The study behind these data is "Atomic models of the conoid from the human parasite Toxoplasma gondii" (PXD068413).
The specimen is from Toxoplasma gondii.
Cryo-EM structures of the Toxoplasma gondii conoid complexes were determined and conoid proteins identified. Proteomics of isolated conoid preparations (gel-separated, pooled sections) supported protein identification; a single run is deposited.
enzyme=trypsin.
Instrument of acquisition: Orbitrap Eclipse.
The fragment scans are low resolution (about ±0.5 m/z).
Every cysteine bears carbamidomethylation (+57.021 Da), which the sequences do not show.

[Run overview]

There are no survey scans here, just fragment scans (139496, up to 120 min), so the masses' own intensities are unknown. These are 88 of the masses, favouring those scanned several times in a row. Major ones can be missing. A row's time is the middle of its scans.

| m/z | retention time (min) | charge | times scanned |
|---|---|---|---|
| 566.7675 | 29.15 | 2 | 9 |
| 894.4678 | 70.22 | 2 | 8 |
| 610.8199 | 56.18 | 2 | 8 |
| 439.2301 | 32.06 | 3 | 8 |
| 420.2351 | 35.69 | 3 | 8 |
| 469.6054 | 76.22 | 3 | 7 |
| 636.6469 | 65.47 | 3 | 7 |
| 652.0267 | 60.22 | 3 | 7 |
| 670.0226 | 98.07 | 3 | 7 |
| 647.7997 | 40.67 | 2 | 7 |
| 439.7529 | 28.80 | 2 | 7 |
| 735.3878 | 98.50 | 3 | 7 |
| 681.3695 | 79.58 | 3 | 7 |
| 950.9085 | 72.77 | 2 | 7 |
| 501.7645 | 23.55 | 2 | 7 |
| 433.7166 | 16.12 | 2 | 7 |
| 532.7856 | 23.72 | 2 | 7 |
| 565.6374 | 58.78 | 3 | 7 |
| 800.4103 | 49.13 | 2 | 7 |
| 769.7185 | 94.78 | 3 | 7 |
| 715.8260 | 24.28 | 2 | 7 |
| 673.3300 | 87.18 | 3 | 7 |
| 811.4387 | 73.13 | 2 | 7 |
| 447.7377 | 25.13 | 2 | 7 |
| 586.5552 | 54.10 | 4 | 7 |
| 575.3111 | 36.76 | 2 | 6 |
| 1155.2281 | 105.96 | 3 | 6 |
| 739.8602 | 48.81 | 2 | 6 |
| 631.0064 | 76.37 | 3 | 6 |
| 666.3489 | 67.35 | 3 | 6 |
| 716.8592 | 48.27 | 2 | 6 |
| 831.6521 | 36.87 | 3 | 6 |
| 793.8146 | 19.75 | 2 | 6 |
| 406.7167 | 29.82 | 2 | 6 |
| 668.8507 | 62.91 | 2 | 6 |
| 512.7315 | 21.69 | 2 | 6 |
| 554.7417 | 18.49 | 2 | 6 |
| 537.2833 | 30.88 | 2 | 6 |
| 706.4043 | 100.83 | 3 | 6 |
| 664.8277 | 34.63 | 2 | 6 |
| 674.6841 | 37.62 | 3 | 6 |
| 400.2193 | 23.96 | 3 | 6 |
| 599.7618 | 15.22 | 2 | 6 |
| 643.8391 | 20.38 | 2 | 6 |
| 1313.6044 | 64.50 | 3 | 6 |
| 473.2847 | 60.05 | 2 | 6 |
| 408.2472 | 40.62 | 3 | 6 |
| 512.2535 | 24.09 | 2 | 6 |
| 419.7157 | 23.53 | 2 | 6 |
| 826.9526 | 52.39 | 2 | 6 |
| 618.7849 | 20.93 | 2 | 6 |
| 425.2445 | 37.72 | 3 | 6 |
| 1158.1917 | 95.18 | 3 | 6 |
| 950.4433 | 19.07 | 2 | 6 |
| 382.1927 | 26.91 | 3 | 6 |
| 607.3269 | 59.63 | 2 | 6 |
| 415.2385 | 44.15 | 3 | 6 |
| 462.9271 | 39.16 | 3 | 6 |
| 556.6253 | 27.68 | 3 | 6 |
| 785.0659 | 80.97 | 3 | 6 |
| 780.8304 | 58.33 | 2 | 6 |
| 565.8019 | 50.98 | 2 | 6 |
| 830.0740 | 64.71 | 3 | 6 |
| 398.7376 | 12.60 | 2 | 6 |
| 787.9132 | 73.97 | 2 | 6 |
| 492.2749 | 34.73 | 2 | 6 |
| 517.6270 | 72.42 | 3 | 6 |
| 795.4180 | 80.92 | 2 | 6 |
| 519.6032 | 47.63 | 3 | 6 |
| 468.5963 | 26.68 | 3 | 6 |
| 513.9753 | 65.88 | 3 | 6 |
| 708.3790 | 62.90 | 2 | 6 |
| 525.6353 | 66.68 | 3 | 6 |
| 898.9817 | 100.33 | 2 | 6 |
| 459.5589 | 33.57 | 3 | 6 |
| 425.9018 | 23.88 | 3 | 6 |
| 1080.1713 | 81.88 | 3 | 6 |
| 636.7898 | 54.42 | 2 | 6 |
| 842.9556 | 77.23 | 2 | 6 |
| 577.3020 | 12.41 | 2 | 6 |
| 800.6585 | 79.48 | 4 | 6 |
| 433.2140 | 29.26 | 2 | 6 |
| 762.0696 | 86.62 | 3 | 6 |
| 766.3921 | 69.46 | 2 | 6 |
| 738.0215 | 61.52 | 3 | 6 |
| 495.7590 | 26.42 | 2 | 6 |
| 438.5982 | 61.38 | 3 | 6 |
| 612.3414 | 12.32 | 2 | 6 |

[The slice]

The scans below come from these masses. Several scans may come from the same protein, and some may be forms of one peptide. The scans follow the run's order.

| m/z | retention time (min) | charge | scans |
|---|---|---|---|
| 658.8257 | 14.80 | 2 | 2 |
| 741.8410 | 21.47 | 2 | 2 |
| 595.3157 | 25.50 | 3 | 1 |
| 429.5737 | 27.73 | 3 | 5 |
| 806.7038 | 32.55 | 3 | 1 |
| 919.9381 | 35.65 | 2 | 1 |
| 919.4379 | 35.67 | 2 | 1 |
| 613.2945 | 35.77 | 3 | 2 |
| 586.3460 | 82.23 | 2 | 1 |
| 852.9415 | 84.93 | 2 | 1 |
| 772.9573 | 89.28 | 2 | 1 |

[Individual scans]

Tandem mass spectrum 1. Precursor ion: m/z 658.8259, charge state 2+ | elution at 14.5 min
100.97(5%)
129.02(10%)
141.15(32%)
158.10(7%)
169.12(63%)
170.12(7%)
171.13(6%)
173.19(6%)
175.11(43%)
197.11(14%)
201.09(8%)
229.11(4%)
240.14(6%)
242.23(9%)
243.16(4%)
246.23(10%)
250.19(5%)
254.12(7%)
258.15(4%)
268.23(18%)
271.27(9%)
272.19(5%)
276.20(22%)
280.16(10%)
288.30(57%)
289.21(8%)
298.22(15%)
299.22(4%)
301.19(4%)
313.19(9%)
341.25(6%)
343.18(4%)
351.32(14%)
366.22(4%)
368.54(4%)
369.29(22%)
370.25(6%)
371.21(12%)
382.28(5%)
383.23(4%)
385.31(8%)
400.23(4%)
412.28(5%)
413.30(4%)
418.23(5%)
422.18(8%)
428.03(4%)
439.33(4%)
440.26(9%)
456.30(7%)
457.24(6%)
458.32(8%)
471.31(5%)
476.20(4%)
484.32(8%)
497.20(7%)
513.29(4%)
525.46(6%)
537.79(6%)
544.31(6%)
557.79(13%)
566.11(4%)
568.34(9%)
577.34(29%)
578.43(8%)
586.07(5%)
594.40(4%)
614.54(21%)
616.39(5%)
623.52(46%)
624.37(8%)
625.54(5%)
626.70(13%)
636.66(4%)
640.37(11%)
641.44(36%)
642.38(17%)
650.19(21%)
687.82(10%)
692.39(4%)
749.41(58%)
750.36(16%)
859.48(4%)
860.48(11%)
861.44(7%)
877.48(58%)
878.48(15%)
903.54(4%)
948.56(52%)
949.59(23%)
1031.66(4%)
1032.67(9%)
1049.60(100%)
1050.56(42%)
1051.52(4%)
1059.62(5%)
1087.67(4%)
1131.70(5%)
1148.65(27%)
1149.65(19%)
Peak identities:
175.11,y1 +R
276.20,y2 +T
476.20,y4 +AE
577.34,y5 +T
692.39,y6 +D
749.41,y7 +G
877.48,y8 +Q
439.33,y8^2
948.56,y9 +A
1049.60,y10 +T
1148.65,y11 +V
623.52,y12^2 +P
169.12,b2 +AP
268.23,b3 +V
369.29,b4 +T
440.26,b5 +A
568.34,b6 +Q
158.10,y1-NH3
258.15,y2-H2O
458.32,y4-H2O
859.48,y8-H2O
860.48,y8-NH3
614.54,y12-H2O^2
250.19,b3-H2O
351.32,b4-H2O
141.15,a2
240.14,a3
341.25,a4
412.28,a5
650.19,precursor-H2O^2
370.25,b4+i
578.43,y5+i
750.36,y7+i
861.44,y8-NH3+i
878.48,y8+i
949.59,y9+i
1050.56,y10+i
1149.65,y11+i
Best match: APVTAQGDTAETR (almost certain)
Protein: Uncharacterized protein (TGME49_292950, A0A125YMU5)

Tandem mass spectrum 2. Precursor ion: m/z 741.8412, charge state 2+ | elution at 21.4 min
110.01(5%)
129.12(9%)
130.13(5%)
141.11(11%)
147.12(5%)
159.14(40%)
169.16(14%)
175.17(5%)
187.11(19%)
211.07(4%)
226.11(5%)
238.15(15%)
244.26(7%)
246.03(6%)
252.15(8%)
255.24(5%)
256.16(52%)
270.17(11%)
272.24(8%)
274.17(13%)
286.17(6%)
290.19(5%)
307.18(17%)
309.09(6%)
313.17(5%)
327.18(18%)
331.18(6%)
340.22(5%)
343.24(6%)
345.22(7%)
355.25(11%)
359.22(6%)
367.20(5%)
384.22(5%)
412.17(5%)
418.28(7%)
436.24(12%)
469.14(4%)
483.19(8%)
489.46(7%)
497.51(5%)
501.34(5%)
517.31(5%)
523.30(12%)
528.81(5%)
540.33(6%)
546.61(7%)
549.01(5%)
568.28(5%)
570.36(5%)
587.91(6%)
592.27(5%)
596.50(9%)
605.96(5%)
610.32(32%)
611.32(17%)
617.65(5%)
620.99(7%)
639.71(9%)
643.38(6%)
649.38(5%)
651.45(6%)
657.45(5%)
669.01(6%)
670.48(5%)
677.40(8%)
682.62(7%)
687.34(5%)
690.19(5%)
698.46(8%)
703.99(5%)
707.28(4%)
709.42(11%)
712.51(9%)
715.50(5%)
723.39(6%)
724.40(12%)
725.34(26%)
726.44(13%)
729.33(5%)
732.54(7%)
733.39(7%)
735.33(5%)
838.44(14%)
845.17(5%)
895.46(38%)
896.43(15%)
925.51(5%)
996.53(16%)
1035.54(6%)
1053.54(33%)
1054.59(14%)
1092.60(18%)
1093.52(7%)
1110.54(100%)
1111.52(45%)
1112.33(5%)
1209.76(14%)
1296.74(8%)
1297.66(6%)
Peak identities:
147.12,y1 +K
307.18,y2 +C
436.24,y3 +E
523.30,y4 +S
610.32,y5 +S
725.34,y6 +D
838.44,y7 +L
895.46,y8 +G
996.53,y9 +T
1053.54,y10 +G
1110.54,y11 +G
1209.76,y12 +V
1296.74,y13 +S
187.11,b2 +VS
274.17,b3 +S
129.12,y1-H2O
290.19,y2-NH3
418.28,y3-H2O
592.27,y5-H2O
707.28,y6-H2O
1035.54,y10-H2O
1092.60,y11-H2O
596.50,y12-H2O^2
169.16,b2-H2O
256.16,b3-H2O
355.25,b4-H2O
570.36,b7-H2O
159.14,a2
345.22,a4
611.32,y5+i
726.44,y6+i
896.43,y8+i
1054.59,y10+i
1111.52,y11+i
1297.66,y13+i
Best match: VSSVGGTGLDSSECK (almost certain)
Protein: Uncharacterized protein (TGME49_292950, A0A125YMU5)

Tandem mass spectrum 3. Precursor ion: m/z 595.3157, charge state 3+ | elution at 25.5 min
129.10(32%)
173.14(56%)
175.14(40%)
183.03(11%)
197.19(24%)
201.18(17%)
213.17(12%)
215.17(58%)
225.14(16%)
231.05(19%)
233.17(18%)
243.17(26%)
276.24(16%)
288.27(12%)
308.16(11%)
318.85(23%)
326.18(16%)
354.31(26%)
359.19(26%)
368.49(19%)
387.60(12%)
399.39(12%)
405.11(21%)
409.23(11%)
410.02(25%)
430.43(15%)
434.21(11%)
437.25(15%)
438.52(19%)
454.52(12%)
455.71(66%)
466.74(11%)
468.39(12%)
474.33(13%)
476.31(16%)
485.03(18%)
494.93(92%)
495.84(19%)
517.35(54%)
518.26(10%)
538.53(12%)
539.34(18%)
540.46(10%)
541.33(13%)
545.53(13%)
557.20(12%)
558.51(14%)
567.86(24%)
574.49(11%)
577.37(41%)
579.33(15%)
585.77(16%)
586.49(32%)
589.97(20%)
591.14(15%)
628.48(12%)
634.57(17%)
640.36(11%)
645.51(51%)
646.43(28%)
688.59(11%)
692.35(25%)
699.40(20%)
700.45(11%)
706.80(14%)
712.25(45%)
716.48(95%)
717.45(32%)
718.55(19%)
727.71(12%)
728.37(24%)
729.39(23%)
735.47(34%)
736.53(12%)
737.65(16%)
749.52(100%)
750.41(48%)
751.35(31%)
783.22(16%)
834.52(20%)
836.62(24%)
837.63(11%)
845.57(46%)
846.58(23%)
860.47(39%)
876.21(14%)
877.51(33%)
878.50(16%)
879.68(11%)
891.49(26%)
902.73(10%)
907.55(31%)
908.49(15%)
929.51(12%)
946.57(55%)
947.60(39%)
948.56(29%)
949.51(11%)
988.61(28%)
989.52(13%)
Relative to scan 1, the neutral mass is about 467.29 Da heavier. The peaks in common include scan 1's y1, y2, y4, y5, y6, y7 and y8. Moved by the same mass: that scan's b3 to 735.47 (b7 here), b4 to 836.62 (b8 here), b5 to 907.55 (b9 here).
Peak identities:
175.14,y1 +R
276.24,y2 +T
476.31,y4 +AE
577.37,y5 +T
692.35,y6 +D
749.52,y7 +G
877.51,y8 +Q
468.39,b4
539.34,b5 +A
318.85,b6^2 +P
735.47,b7 +V
368.49,b7^2
836.62,b8 +T
907.55,b9 +A
454.52,b9^2
736.53,b7+i
750.41,y7+i
837.63,b8+i
878.50,y8+i
908.49,b9+i
Best match: TPLRAPVTAQGDTAETR (almost certain)
Protein: Uncharacterized protein (TGME49_292950, A0A125YMU5)

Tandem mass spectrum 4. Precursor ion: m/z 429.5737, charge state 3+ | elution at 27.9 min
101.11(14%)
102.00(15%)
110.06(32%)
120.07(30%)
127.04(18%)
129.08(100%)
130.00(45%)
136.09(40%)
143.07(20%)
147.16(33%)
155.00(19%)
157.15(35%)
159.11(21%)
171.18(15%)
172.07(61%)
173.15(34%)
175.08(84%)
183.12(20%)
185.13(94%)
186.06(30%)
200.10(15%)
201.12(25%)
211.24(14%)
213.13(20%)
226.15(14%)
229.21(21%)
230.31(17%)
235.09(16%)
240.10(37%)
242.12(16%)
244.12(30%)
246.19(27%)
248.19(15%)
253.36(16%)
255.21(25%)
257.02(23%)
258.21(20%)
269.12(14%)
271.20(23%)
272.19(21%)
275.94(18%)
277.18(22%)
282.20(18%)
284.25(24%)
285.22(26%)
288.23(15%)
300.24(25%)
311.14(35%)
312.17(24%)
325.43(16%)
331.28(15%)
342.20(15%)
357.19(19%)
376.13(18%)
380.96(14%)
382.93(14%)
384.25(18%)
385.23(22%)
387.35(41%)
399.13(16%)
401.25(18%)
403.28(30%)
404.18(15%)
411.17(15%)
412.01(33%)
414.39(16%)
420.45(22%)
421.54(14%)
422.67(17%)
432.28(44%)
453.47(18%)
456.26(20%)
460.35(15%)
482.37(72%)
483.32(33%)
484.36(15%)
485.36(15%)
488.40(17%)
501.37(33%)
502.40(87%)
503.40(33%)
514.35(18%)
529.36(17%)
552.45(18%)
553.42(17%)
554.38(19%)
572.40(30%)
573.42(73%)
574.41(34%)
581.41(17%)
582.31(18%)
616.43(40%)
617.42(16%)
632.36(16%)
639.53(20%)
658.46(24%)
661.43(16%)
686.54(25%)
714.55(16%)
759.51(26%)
Peak identities:
175.08,y1 +R
288.23,y2 +L
143.07,b2 +AA
456.26,b5 +EAL
157.15,y1-H2O
244.12,a3
Best match: AAEALGSLAQSLR (highly likely); LVSGVVATQGEAR (less likely)
Different peptides fit this precursor.
Protein: Uncharacterized protein (TGME49_270720, S8F1G5)

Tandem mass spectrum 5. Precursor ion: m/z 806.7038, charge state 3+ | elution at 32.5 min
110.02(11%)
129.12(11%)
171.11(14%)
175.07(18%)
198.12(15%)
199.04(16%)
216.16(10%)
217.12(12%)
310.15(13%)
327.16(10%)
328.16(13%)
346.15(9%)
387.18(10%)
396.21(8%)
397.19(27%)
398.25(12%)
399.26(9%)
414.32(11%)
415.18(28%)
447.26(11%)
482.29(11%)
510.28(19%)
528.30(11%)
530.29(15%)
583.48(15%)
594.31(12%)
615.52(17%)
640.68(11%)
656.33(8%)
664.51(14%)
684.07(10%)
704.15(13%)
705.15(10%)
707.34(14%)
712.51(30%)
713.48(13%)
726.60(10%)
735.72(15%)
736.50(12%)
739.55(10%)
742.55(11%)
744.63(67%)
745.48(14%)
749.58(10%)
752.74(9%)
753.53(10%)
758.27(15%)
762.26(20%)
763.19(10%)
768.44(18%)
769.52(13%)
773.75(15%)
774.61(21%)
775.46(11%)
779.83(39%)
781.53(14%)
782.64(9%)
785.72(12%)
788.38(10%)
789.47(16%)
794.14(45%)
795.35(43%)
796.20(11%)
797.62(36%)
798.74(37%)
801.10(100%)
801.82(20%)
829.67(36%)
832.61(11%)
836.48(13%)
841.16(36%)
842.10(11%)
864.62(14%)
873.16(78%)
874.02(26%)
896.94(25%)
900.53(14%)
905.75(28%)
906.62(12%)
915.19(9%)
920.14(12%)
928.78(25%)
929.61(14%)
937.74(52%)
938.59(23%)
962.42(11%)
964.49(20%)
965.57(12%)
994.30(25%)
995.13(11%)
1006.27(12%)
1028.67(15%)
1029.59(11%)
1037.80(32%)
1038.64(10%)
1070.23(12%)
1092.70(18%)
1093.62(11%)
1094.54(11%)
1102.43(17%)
Peak identities:
175.07,y1 +R
447.26,y4 +NSA
594.31,y5 +M[Oxidation]
707.34,y6 +I
836.48,y7 +E
964.49,y8 +Q
1092.70,y9 +Q
744.63,y13^2
794.14,y14^2 +V
829.67,y15^2 +A
873.16,y16^2 +S
937.74,y17^2 +E
994.30,y18^2 +L
1037.80,y19^2 +S
216.16,b2 +QS
198.12,b2-H2O
327.16,b3-H2O
328.16,b3-NH3
415.18,b4-NH3
656.33,b6-H2O
801.10,precursor-H2O^3
110.02,imm H
965.57,y8+i
1093.62,y9+i
Best match: QSESLESAVGSNHQQEIM[Oxidation]NSAR (almost certain)
Protein: Uncharacterized protein (TGME49_292950, A0A125YMU5)

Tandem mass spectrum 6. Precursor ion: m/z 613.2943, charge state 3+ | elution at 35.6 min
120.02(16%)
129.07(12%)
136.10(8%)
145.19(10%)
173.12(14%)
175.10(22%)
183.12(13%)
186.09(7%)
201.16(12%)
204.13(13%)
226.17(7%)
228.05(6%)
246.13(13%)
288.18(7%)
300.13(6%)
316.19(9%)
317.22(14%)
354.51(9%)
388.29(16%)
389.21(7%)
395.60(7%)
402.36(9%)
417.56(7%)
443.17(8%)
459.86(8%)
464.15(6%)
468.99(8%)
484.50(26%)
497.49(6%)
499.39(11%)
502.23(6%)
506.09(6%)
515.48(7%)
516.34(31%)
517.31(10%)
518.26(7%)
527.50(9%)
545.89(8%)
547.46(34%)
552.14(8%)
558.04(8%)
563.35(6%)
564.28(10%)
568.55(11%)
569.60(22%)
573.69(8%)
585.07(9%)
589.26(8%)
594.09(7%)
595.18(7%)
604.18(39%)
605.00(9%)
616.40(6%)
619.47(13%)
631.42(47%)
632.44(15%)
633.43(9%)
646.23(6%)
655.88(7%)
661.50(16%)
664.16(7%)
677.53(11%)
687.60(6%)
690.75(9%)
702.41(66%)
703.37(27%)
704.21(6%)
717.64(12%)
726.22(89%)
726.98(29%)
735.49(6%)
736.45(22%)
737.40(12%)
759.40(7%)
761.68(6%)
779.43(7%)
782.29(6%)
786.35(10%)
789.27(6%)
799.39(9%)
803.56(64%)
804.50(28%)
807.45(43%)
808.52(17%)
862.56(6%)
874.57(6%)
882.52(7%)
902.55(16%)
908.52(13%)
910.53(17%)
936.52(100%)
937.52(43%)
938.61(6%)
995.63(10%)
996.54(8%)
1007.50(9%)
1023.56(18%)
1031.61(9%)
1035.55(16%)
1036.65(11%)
Peak identities:
175.10,y1 +R
246.13,y2 +A
317.22,y3 +A
388.29,y4 +A
516.34,y5 +Q
631.42,y6 +D
316.19,y6^2
702.41,y7 +A
803.56,y8 +T
402.36,y8^2
902.55,y9 +V
1031.61,y10 +E
502.23,b4
589.26,b5 +S
736.45,b6 +F
807.45,b7 +A
936.52,b8 +E
468.99,b8^2
1035.55,b9 +V
604.18,b11^2 +TA
726.22,b13^2 +DQ
616.40,y12-H2O^2
779.43,a7
120.02,imm F
517.31,y5+i
632.44,y6+i
703.37,y7+i
737.40,b6+i
804.50,y8+i
808.52,b7+i
937.52,b8+i
1036.65,b9+i
Best match: TRDESFAEVTADQAAAR (almost certain)
Protein: Uncharacterized protein (TGME49_292950, A0A125YMU5)

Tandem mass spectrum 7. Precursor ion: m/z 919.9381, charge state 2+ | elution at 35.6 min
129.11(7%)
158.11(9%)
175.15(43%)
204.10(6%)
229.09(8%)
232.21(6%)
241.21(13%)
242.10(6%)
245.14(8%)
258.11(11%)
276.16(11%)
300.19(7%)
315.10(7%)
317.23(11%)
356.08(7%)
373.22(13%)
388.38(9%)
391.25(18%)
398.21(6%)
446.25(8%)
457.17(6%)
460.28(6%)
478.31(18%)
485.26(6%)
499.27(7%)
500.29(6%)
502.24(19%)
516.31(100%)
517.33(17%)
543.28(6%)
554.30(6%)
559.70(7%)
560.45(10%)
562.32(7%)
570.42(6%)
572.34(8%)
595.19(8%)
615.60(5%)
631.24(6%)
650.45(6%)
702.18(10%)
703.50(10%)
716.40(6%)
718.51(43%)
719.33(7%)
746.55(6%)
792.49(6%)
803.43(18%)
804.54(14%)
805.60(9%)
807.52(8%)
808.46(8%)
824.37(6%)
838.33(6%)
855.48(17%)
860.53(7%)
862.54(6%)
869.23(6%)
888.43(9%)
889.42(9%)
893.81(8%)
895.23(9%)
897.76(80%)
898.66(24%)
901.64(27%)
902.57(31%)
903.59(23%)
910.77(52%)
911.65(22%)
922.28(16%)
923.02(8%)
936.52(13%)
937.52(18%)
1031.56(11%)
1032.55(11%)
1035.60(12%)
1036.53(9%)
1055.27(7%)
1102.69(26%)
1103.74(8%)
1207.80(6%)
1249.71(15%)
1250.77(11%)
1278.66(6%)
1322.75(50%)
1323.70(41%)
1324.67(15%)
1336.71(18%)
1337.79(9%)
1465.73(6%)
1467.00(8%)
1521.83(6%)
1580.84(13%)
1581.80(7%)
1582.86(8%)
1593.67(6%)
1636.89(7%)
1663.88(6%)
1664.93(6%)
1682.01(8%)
Peak identities:
175.15,y1 +R
317.23,y3 +AA
388.38,y4 +A
516.31,y5 +Q
631.24,y6 +D
803.43,y8 +TA
902.57,y9 +V
1031.56,y10 +E
1102.69,y11 +A
1249.71,y12 +F
1336.71,y13 +S
1465.73,y14 +E
1580.84,y15 +D
258.11,b2 +TR
373.22,b3 +D
502.24,b4 +E
807.52,b7 +SFA
936.52,b8 +E
1035.60,b9 +V
1322.75,b12 +TAD
1521.83,b14 +QA
1663.88,b16 +AA
158.11,y1-NH3
229.09,y2-NH3
300.19,y3-NH3
499.27,y5-NH3
241.21,b2-NH3
356.08,b3-NH3
485.26,b4-NH3
572.34,b5-NH3
718.51,b6-H2O
910.77,precursor-H2O^2
517.33,y5+i
903.59,y9+i
1036.53,b9+i
1103.74,y11+i
1250.77,y12+i
1323.70,b12+i
1337.79,y13+i
1581.80,y15+i
1664.93,b16+i
Best match: TRDESFAEVTADQAAAR selected as M+1 (almost certain)
Protein: Uncharacterized protein (TGME49_292950, A0A125YMU5)

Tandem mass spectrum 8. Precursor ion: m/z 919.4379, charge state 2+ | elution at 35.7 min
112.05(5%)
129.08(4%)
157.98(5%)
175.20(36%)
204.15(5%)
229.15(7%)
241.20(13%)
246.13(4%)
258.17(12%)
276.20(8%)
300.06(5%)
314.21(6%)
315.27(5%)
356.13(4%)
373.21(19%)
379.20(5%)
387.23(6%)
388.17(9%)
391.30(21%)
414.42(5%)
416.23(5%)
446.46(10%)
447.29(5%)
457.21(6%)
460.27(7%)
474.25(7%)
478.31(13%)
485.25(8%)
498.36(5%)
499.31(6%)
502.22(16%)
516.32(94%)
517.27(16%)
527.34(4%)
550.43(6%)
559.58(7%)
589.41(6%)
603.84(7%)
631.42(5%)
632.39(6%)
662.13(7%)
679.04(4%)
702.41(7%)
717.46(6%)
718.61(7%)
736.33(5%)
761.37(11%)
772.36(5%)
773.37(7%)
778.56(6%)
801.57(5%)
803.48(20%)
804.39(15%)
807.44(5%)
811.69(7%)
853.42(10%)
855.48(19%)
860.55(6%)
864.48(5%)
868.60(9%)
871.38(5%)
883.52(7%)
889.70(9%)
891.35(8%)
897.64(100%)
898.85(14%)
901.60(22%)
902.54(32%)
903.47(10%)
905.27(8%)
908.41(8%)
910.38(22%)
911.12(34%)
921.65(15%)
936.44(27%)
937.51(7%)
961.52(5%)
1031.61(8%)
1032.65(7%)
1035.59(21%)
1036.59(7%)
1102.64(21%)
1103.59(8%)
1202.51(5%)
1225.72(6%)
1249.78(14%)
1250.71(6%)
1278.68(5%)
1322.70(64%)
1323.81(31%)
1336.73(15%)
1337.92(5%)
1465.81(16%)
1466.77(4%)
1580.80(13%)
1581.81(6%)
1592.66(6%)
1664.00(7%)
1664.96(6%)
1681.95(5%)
The same neutral mass as scan 6, in a different charge state and at about the same time. Recurring here: scan 6's y2, y4, y5, y6, y7, y8, y9 and y10.
Peak identities:
175.20,y1 +R
246.13,y2 +A
388.17,y4 +AA
516.32,y5 +Q
631.42,y6 +D
702.41,y7 +A
803.48,y8 +T
902.54,y9 +V
1031.61,y10 +E
1102.64,y11 +A
1249.78,y12 +F
1336.73,y13 +S
1465.81,y14 +E
1580.80,y15 +D
258.17,b2 +TR
373.21,b3 +D
502.22,b4 +E
589.41,b5 +S
736.33,b6 +F
807.44,b7 +A
936.44,b8 +E
1035.59,b9 +V
1322.70,b12 +TAD
761.37,b14^2 +QA
1592.66,b15 +A
229.15,y2-NH3
498.36,y5-H2O
499.31,y5-NH3
241.20,b2-NH3
356.13,b3-NH3
485.25,b4-NH3
474.25,a4
910.38,precursor-H2O^2
517.27,y5+i
903.47,y9+i
937.51,b8+i
1036.59,b9+i
1103.59,y11+i
1250.71,y12+i
1323.81,b12+i
1337.92,y13+i
1466.77,y14+i
1581.81,y15+i
Best match: TRDESFAEVTADQAAAR (almost certain)
Protein: Uncharacterized protein (TGME49_292950, A0A125YMU5)

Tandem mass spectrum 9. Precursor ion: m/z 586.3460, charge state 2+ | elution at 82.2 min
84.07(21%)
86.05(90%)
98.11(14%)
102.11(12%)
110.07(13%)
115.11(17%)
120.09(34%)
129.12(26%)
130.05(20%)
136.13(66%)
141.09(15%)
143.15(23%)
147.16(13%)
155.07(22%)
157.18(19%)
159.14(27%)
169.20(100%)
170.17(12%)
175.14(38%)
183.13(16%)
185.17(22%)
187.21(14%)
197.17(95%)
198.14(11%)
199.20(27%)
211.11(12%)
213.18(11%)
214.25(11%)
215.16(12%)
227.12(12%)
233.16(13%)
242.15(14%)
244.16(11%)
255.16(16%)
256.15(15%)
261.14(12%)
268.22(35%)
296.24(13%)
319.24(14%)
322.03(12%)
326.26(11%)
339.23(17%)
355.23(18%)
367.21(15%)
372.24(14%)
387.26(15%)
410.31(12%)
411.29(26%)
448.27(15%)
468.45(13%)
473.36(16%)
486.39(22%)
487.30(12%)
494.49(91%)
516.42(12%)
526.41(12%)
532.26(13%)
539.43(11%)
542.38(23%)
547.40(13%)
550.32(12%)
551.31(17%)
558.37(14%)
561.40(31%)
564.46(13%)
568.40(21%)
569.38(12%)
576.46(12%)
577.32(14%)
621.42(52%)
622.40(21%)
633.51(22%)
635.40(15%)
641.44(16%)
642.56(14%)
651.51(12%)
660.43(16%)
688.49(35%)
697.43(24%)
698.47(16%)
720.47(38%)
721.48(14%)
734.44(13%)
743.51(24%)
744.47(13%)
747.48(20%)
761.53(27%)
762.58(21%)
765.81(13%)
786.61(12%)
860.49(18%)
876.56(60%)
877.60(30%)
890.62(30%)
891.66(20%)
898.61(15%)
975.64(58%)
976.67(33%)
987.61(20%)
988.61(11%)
Peak identities:
175.14,y1 +R
564.46,y4 +ELF
621.42,y5 +G
720.47,y6 +V
890.62,y8 +GL
987.61,y9 +P
494.49,y9^2
185.17,b2 +LA
339.23,b4 +PG
551.31,b6 +LV
157.18,a2 or y1-H2O
577.32,precursor-H2O^2
120.09,imm F
622.40,y5+i
721.48,y6+i
891.66,y8+i
988.61,y9+i
Best match: LAPGLVGELFR (almost certain)
Protein: WD domain, G-beta repeat-containing protein (TGME49_281480, S8F9R8)

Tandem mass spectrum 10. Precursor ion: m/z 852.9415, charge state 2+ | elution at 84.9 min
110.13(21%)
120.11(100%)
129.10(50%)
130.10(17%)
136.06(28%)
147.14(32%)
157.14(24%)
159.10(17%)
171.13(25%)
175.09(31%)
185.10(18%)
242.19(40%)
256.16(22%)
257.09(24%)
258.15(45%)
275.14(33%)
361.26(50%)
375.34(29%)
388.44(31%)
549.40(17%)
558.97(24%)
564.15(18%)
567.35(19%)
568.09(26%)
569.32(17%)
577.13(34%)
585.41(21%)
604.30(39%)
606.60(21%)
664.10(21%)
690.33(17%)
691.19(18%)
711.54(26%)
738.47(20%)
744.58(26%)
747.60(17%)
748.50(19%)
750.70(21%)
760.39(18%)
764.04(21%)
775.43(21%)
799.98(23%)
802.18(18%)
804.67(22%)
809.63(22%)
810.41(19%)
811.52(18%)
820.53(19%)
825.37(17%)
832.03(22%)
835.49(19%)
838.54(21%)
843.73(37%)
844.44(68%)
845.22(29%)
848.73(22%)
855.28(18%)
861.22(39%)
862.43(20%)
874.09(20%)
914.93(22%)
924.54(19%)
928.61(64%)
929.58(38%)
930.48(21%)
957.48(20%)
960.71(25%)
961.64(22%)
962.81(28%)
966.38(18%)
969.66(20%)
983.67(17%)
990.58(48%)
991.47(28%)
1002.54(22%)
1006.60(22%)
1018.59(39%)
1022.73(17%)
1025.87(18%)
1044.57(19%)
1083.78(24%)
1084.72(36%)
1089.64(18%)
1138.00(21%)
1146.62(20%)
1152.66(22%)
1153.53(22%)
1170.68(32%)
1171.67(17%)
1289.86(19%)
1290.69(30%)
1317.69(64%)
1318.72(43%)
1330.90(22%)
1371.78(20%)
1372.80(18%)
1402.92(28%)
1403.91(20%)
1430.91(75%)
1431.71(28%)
Peak identities:
147.14,y1 +K
275.14,y2 +Q
388.44,y3 +L
957.48,y8
1330.90,y11 +PFE
375.34,b3 +AFR
748.50,b6 +PFE
835.49,b7 +S
1083.78,b9 +FT
1170.68,b10 +S
1317.69,b11 +F
1430.91,b12 +L
129.10,y1-H2O
1152.66,b10-H2O
843.73,precursor-H2O^2
120.11,imm F
1171.67,b10+i
1318.72,b11+i
1431.71,b12+i
Best match: AFRPFESFTSFLQK (almost certain)
Protein: Uncharacterized protein (TGME49_292950, A0A125YMU5)

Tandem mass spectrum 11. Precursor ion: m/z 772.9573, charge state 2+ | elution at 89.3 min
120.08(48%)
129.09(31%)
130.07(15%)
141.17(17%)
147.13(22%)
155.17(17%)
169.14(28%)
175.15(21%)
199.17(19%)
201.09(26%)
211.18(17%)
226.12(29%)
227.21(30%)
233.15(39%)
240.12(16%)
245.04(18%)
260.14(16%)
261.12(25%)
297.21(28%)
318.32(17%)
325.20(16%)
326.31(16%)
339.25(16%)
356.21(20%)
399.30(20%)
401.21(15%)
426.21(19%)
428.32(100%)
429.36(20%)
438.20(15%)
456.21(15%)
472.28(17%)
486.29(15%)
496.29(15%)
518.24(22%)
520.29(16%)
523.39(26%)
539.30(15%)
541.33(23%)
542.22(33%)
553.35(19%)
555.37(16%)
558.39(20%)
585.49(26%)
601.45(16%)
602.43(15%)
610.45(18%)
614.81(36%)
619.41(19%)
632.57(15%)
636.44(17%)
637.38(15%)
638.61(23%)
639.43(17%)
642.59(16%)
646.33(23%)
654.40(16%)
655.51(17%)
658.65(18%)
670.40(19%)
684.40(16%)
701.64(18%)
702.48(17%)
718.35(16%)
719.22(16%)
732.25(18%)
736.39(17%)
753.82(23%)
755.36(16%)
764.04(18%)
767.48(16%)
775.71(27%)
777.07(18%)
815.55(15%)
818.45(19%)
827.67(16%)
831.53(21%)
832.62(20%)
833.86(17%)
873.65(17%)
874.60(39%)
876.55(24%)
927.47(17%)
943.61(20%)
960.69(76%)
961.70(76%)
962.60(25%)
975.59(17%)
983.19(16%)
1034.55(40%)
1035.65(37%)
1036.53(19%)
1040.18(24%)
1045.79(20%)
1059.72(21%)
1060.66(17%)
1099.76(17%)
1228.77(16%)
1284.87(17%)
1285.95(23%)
Peak identities:
147.13,y1 +K
260.14,y2 +L
873.65,y8
960.69,y9 +S
1059.72,y10 +V
614.81,y12^2 +PA
1284.87,y13 +G
261.12,b2 +FL
318.32,b3 +G
486.29,b5 +PA
585.49,b6 +V
1285.95,b13
129.09,y1-H2O
654.40,b7-H2O
233.15,a2
764.04,precursor-H2O^2
1060.66,y10+i
Best match: FLGPAVSVSSVLQLK (almost certain)
Protein: Uncharacterized protein (TGME49_292950, A0A125YMU5)

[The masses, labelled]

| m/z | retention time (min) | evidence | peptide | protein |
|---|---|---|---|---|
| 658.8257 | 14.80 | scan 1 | APVTAQGDTAETR | Uncharacterized protein (A0A125YMU5) |
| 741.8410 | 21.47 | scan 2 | VSSVGGTGLDSSECK | Uncharacterized protein (A0A125YMU5) |
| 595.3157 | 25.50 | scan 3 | TPLRAPVTAQGDTAETR | Uncharacterized protein (A0A125YMU5) |
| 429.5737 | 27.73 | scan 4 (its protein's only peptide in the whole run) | AAEALGSLAQSLR | Uncharacterized protein (S8F1G5) (rests on one peptide) |
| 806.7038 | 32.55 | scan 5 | QSESLESAVGSNHQQEIM[Oxidation]NSAR | Uncharacterized protein (A0A125YMU5) |
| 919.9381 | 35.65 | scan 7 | TRDESFAEVTADQAAAR selected as M+1 | Uncharacterized protein (A0A125YMU5) |
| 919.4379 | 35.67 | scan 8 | TRDESFAEVTADQAAAR | Uncharacterized protein (A0A125YMU5) |
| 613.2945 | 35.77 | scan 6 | TRDESFAEVTADQAAAR | Uncharacterized protein (A0A125YMU5) |
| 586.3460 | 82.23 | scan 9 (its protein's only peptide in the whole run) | LAPGLVGELFR | WD domain, G-beta repeat-containing protein (S8F9R8) (rests on one peptide) |
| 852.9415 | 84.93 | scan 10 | AFRPFESFTSFLQK | Uncharacterized protein (A0A125YMU5) |
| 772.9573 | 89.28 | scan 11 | FLGPAVSVSSVLQLK | Uncharacterized protein (A0A125YMU5) |

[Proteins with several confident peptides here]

- Scans 1, 2, 3, 5, 6, 7, 8, 10 and 11: 7 peptides of Uncharacterized protein (TGME49_292950, A0A125YMU5). These scans cover residues 1703-1719, 1741-1754, 1764-1780, 1795-1809, 1856-1877 and 1963-1977 of its 1979 residues.